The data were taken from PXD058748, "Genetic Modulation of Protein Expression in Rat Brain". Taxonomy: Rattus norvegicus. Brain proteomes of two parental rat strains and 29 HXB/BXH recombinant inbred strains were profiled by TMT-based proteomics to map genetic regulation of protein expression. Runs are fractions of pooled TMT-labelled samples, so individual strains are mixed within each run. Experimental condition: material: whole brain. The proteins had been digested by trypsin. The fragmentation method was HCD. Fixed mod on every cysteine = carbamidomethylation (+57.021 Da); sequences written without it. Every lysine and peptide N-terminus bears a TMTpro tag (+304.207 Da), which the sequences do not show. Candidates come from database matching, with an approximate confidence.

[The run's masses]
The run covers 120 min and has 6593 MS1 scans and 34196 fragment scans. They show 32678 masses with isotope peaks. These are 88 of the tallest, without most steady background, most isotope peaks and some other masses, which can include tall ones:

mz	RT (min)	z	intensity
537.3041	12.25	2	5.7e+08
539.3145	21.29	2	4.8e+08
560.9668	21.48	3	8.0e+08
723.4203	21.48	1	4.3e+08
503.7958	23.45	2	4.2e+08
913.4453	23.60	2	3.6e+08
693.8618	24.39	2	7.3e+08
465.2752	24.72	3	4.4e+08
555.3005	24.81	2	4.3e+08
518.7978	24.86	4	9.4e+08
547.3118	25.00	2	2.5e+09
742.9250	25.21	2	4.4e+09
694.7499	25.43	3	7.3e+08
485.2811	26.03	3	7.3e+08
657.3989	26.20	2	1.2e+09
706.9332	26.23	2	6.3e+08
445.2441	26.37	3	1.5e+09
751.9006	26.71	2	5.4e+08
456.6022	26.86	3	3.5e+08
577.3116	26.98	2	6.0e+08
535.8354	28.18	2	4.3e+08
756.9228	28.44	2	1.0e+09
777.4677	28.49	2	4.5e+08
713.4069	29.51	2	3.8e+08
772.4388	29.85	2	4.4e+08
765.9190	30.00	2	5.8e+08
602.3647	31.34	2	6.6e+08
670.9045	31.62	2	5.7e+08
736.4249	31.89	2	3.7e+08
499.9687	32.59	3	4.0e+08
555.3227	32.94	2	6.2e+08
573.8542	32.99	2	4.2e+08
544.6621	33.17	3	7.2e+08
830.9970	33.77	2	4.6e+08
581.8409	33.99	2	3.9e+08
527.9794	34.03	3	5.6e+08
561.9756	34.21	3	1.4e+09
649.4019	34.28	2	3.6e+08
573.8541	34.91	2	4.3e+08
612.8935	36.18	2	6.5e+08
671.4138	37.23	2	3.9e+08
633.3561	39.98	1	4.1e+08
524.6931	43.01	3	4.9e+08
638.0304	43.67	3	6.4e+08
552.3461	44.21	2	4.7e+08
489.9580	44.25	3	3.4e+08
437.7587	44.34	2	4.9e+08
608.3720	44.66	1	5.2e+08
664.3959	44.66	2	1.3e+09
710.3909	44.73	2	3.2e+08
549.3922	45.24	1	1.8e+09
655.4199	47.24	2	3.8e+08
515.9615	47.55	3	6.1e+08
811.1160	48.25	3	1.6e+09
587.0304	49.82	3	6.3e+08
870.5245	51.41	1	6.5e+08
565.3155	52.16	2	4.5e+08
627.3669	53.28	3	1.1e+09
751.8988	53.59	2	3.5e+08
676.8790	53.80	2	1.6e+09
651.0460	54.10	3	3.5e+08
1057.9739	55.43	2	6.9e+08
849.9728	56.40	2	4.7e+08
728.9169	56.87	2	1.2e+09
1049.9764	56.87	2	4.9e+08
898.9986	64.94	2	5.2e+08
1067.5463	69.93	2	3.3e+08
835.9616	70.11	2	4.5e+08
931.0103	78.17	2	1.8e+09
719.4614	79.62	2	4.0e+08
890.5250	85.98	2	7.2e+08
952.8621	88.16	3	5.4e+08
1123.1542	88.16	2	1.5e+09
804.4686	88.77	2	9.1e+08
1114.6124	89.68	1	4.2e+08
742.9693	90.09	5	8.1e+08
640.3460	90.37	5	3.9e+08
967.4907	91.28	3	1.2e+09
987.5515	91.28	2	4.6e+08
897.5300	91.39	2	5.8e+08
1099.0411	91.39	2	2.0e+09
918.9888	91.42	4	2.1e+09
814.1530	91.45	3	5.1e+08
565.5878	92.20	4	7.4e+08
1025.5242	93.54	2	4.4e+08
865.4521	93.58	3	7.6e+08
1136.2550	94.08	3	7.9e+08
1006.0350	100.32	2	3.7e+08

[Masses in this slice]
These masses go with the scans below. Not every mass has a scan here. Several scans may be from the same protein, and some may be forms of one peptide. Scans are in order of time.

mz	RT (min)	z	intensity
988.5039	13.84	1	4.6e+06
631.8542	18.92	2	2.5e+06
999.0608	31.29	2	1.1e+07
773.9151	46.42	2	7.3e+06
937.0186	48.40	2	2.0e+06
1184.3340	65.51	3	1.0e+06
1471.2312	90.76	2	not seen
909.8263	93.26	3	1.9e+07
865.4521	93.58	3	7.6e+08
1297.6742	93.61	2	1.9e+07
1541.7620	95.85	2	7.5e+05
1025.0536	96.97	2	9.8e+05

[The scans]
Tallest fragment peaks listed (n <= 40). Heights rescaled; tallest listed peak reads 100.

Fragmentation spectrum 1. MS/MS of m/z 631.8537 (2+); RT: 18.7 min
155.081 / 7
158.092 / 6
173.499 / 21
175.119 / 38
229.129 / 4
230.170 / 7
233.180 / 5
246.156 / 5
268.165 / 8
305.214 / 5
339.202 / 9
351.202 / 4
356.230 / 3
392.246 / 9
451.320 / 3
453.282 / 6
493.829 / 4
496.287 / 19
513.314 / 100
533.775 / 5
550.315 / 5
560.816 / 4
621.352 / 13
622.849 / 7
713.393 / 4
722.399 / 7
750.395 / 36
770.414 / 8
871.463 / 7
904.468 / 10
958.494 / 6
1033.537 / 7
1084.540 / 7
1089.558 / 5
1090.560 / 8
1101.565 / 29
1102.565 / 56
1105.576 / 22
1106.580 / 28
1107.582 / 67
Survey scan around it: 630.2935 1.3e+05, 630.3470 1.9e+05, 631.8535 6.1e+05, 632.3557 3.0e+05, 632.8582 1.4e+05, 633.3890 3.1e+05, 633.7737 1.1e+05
Match: STGAEPGLAR [almost certain]
From: ubiquitinyl hydrolase 1 (Otud7b, A0A0G2K5N0)
Fragment annotation: 513.314 = y5+, 175.119 = y1+, 750.395 = b5+, 496.287 = y5-NH3+, 621.352 = b4+, 904.468 = b7+, 392.246 = b1+, 339.202 = PGLA internal, 268.165 = PGL internal, 770.414 = y8+, 155.081 = PG internal, 871.463 = y9+, 622.849 = p-H2O++, 722.399 = a5+, 158.092 = y1-NH3+, 305.214 = intact tag, 550.315 = b3+, 246.156 = y2+, 229.129 = y2-NH3+, 713.393 = y7+

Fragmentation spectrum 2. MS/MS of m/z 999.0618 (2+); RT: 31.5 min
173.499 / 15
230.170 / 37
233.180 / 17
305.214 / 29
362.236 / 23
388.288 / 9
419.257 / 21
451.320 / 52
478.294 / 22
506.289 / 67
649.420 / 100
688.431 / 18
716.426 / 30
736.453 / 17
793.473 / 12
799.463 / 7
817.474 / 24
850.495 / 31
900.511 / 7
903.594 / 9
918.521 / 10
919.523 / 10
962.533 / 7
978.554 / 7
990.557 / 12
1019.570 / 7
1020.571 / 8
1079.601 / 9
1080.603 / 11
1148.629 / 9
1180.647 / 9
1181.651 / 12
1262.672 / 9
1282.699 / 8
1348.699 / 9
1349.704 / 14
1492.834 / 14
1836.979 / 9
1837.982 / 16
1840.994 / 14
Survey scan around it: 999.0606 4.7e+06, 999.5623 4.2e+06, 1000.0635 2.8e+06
Match: GGSPLTTTQGGSPTK [almost certain]
From: Catenin delta 2 (Ctnnd2, F1M787)
Fragment annotation: 649.420 = y3+, 506.289 = b3+, 451.320 = y1+, 850.495 = y6+, 716.426 = b5+, 305.214 = intact tag, 817.474 = b6+, 362.236 = b1+, 478.294 = a3+, 419.257 = b2+, 688.431 = a5+, 736.453 = y4+, 1349.704 = b12+ isotope, 990.557 = p-NH3++, 793.473 = y5+, 1181.651 = y9+ isotope, 1080.603 = y8+ isotope, 919.523 = b7+ isotope, 918.521 = b7+, 1180.647 = y9+, 1348.699 = b12+, 1079.601 = y8+, 1020.571 = b8+ isotope, 799.463 = b6-H2O+, 978.554 = y7+, 900.511 = b7-H2O+, 1019.570 = b8+

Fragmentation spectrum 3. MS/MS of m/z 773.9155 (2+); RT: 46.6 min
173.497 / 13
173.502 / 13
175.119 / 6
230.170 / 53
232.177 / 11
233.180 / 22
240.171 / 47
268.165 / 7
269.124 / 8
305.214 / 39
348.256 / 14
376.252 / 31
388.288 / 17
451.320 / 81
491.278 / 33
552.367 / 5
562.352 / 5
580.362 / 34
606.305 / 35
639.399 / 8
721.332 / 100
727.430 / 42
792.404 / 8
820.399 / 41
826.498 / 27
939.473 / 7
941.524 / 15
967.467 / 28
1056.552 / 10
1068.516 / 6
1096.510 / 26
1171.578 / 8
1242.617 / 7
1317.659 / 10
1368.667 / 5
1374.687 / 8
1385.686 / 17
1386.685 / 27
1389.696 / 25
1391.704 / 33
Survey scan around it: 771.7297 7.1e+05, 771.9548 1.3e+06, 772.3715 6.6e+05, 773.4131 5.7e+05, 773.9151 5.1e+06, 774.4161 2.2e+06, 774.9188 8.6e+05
Match: ADDDVFEK [almost certain]
From: Eukaryotic translation initiation factor 4 gamma, 3 (Eif4g3, A0A8I6APR0)
Fragment annotation: 721.332 = b4+, 451.320 = y1+, 727.430 = y3+, 820.399 = b5+, 305.214 = intact tag, 606.305 = b3+, 580.362 = y2+, 491.278 = b2+, 376.252 = b1+, 967.467 = b6+, 826.498 = y4+, 1096.510 = b7+, 941.524 = y5+, 348.256 = a1+, 1056.552 = y6+, 792.404 = a5+, 1171.578 = y7+, 939.473 = a6+, 1068.516 = a7+, 562.352 = y2-H2O+

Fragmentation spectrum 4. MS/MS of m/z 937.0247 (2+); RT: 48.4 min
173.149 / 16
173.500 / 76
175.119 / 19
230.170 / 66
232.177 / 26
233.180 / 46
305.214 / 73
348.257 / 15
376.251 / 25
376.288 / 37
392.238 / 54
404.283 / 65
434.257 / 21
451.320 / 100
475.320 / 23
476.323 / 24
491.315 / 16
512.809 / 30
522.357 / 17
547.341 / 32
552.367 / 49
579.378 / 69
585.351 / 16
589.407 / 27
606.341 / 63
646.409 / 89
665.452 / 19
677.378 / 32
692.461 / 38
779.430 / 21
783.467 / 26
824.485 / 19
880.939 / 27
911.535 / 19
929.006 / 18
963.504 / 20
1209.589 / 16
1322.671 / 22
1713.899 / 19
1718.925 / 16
Match: VSDATGQMNLTK [highly likely]
From: Macrophage-capping protein (Capg, Q6AYC4)
Fragment annotation: 451.320 = y1+, 305.214 = intact tag, 404.283 = b1+, 606.341 = b3+, 552.367 = y2+, 376.288 = a1+, 677.378 = b4+, 963.504 = b7+, 665.452 = y3+, 491.315 = b2+

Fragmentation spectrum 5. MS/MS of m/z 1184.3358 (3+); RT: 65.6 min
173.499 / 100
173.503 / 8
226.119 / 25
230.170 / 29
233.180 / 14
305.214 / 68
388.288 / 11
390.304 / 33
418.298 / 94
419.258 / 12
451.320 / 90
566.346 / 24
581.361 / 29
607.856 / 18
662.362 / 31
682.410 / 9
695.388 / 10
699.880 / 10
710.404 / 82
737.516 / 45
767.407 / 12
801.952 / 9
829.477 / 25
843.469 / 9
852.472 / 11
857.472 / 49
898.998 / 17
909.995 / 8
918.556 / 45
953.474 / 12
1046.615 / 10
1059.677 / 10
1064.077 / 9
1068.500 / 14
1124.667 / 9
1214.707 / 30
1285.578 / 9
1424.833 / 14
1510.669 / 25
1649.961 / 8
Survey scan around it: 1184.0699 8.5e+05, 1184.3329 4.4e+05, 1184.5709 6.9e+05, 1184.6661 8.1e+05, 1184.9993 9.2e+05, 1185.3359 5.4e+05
Match: KPGPAPSEETTPTPQPLPAGAPELQK [highly likely]
From: Capping protein inhibiting regulator of actin dynamics (Cracd, A0ABK0LCY4)
Fragment annotation: 451.320 = y1+, 305.214 = intact tag, 737.516 = b1+, 918.556 = y5+, 1214.707 = y9+, 226.119 = GPA internal, 607.856 = y9++, 1424.833 = y11+, 852.472 = b11++, 1046.615 = y7+, 1059.677 = b5+, 843.469 = b11-H2O++, 1064.077 = b15++, 801.952 = b10++, 1649.961 = y13+

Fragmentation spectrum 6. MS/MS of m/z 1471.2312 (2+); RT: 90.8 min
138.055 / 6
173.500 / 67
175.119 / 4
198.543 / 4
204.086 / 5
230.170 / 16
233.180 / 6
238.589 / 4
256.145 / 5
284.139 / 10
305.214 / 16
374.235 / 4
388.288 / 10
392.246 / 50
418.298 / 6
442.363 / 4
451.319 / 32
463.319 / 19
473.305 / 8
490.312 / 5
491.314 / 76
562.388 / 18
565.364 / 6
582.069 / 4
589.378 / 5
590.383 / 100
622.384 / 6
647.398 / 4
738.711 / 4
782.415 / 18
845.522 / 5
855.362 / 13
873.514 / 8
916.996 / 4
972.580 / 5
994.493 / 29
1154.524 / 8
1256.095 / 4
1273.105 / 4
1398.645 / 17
Match: SVVPWVNDQDVPFCPDCGNK [almost certain]
From: Rabenosyn, RAB effector (Rbsn, D3ZL11)
Fragment annotation: 590.383 = b3+, 491.314 = b2+, 392.246 = b1+, 451.319 = y1+, 994.493 = y6+, 463.319 = a2+, 782.415 = y4+, 562.388 = a3+, 1398.645 = y9+, 305.214 = intact tag, 284.139 = PW internal, 1154.524 = y7+, 873.514 = b5+, 473.305 = b2-H2O+, 565.364 = y2+, 622.384 = y3+, 256.145 = PW-CO internal, 972.580 = b6+, 845.522 = a5+

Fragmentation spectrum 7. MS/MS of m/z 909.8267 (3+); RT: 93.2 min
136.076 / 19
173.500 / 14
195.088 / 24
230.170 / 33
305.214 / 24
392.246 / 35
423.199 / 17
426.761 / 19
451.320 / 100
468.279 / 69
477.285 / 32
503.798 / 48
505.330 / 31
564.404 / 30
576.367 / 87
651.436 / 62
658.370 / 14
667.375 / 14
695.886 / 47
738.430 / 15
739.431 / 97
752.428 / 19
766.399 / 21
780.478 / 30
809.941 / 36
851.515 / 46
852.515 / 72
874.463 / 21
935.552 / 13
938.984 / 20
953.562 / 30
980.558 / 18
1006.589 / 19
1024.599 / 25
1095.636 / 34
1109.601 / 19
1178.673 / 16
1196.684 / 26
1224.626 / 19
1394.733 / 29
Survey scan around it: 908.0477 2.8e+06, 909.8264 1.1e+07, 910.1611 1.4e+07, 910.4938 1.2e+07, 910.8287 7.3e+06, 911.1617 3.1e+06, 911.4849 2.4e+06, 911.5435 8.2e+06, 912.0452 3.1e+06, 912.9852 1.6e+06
Match: SLAYLTAATHGLDEEAESLK [almost certain]
From: Coatomer subunit alpha (Copa, G3V6T1)
Fragment annotation: 451.320 = y1+, 739.431 = b4+, 576.367 = b3+, 852.515 = b5+, 651.436 = y3+, 695.886 = b11++, 851.515 = y5+, 809.941 = b13++, 392.246 = b1+, 1095.636 = b8+, 505.330 = b2+, 780.478 = y4+, 953.562 = b6+, 564.404 = y2+, 1394.733 = y10+, 1196.684 = b9+, 1024.599 = b7+, 305.214 = intact tag, 195.088 = HG internal, 766.399 = y11++, 874.463 = b14++, 938.984 = b15++, 1224.626 = y8+, 1006.589 = b7-H2O+, 1109.601 = y7+, 136.076 = Imm-Y, 752.428 = b12++, 980.558 = y6+, 423.199 = HGLD internal, 1178.673 = b9-H2O+, 658.370 = b10-H2O++, 667.375 = b10++, 935.552 = b6-H2O+

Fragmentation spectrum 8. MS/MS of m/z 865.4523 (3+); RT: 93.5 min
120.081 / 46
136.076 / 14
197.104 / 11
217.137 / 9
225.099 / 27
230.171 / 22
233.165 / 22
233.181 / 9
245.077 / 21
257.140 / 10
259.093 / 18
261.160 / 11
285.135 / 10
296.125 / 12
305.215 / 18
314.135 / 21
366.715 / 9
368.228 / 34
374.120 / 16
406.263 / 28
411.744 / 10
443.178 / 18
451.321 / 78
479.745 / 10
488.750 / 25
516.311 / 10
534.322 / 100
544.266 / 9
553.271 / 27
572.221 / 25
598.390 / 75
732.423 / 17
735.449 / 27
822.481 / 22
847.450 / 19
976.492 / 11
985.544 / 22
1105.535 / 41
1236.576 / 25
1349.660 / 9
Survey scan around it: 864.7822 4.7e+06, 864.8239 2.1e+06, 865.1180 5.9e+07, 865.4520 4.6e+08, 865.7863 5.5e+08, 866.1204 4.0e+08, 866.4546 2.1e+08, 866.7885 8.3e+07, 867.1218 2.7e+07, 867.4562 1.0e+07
Match: TQPTDEEMLFIYSHFK [almost certain]
From: Acyl-CoA-binding protein (Dbi, P11030)
Fragment annotation: 534.322 = b2+, 451.321 = y1+, 598.390 = y2+, 120.081 = Imm-F, 1105.535 = b7+, 368.228 = y3++, 406.263 = b1+, 735.449 = y3+, 225.099 = SH internal, 572.221 = PTDEE internal, 1236.576 = b8+, 233.165 = LF-CO internal, 985.544 = y5+, 822.481 = y4+, 314.135 = PTD internal, 245.077 = DE internal, 847.450 = b5+, 443.178 = PTDE internal, 259.093 = EE internal, 305.215 = intact tag, 732.423 = b4+, 374.120 = DEE internal, 136.076 = Imm-Y, 296.125 = PTD-H2O internal, 976.492 = b6+, 261.160 = LF internal, 197.104 = SH-CO internal, 285.135 = HF internal, 257.140 = HF-CO internal, 411.744 = y4++, 516.311 = b2-H2O+, 1349.660 = b9+

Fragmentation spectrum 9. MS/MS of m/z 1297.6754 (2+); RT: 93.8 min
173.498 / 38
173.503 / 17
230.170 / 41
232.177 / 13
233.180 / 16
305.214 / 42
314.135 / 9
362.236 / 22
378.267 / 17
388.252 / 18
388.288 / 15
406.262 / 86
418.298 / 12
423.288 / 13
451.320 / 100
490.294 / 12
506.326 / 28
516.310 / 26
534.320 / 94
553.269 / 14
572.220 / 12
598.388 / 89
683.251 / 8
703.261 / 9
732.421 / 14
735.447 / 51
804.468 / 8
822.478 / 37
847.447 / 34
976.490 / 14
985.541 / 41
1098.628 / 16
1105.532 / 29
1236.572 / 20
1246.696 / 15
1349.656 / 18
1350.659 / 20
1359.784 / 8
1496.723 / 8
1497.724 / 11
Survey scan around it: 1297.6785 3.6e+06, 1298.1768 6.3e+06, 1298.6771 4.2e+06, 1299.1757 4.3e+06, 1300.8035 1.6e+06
The same neutral mass as scan 8, in a different charge state and at about the same time. The peaks in common include that scan's b7+, b8+, b9+, y1+, y2+, y3+, y4+ and y5+.
Match: TQPTDEEMLFIYSHFK [almost certain]
From: Acyl-CoA-binding protein (Dbi, P11030)
Fragment annotation: 451.320 = y1+, 534.320 = b2+, 598.388 = y2+, 406.262 = b1+, 735.447 = y3+, 305.214 = intact tag, 985.541 = y5+, 822.478 = y4+, 847.447 = b5+, 1105.532 = b7+, 506.326 = a2+, 516.310 = b2-H2O+, 1236.572 = b8+, 1350.659 = b9+ isotope, 1349.656 = b9+, 378.267 = a1+, 1098.628 = y6+, 976.490 = b6+, 732.421 = b4+, 572.220 = PTDEE internal, 1497.724 = b10+ isotope, 703.261 = PTDEEM internal, 314.135 = PTD internal, 1496.723 = b10+, 804.468 = y4-H2O+

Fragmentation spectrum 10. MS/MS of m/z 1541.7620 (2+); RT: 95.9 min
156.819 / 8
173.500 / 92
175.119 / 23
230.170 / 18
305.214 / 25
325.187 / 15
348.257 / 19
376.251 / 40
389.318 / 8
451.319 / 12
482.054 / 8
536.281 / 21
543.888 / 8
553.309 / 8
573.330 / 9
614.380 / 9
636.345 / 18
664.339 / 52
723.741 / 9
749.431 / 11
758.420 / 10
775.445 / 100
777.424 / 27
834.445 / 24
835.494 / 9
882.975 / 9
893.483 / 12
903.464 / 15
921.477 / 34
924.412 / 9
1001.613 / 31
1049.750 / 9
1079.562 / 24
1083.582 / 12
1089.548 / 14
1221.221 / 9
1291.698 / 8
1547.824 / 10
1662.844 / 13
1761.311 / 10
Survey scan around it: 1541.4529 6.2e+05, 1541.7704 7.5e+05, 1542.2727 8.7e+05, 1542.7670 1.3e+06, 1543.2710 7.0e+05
Match: ACQLGSWPTDDLTGCDLIPVQYLR [highly likely]
From: Metabotropic glutamate receptor 5 (Grm5, P31424)
Fragment annotation: 775.445 = y6+, 664.339 = b3+, 376.251 = b1+, 921.477 = b6+, 1001.613 = y8+, 777.424 = b4+, 305.214 = intact tag, 834.445 = b5+, 175.119 = y1+, 536.281 = b2+, 348.257 = a1+, 636.345 = a3+, 325.187 = PVQ internal, 903.464 = b6-H2O+, 1089.548 = b7-H2O+, 1662.844 = y14+, 893.483 = a6+, 749.431 = a4+, 758.420 = y6-NH3+, 1547.824 = y13+

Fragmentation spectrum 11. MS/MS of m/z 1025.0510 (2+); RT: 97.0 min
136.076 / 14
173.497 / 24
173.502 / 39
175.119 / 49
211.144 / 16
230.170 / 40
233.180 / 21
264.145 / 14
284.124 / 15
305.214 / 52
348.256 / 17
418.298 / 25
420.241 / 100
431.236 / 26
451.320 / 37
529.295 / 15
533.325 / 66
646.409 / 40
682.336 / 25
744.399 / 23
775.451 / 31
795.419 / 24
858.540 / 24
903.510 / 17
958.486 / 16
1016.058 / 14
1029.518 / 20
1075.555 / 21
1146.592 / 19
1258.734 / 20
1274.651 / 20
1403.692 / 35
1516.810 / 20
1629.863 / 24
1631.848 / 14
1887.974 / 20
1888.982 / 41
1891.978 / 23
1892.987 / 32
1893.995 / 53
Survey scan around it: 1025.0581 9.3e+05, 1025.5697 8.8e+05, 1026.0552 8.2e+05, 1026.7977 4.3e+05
Match: DLIEQATMVALEQAGR [almost certain]
From: a variant or close relative of ubiquitinyl hydrolase 1 (Otud7b, A0A0G2K5N0)
Fragment annotation: 420.241 = b1+, 533.325 = b2+, 305.214 = intact tag, 175.119 = y1+, 646.409 = b3+, 1403.692 = y13+, 775.451 = b4+, 431.236 = y4+, 1629.863 = y15+, 744.399 = y7+, 1075.555 = y10+, 1274.651 = y12+, 1146.592 = y11+, 903.510 = b5+

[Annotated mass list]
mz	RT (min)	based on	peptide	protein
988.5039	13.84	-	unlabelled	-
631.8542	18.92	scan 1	STGAEPGLAR	Otud7b
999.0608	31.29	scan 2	GGSPLTTTQGGSPTK	Ctnnd2
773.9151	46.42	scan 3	ADDDVFEK	Eif4g3
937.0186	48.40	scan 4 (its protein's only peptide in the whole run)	VSDATGQMNLTK	Capg (rests on one peptide)
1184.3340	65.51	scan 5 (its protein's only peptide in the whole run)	KPGPAPSEETTPTPQPLPAGAPELQK	Cracd (rests on one peptide)
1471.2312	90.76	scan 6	SVVPWVNDQDVPFCPDCGNK	Rbsn
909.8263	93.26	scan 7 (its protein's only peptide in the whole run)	SLAYLTAATHGLDEEAESLK	Copa (rests on one peptide)
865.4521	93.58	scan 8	TQPTDEEMLFIYSHFK	Dbi
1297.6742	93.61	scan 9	TQPTDEEMLFIYSHFK	Dbi
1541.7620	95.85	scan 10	ACQLGSWPTDDLTGCDLIPVQYLR	Grm5
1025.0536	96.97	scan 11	DLIEQATMVALEQAGR	a variant or close relative of Otud7b

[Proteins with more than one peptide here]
- Scans 1 and 11: 2 peptides of ubiquitinyl hydrolase 1 (Otud7b, A0A0G2K5N0) or of its close relatives.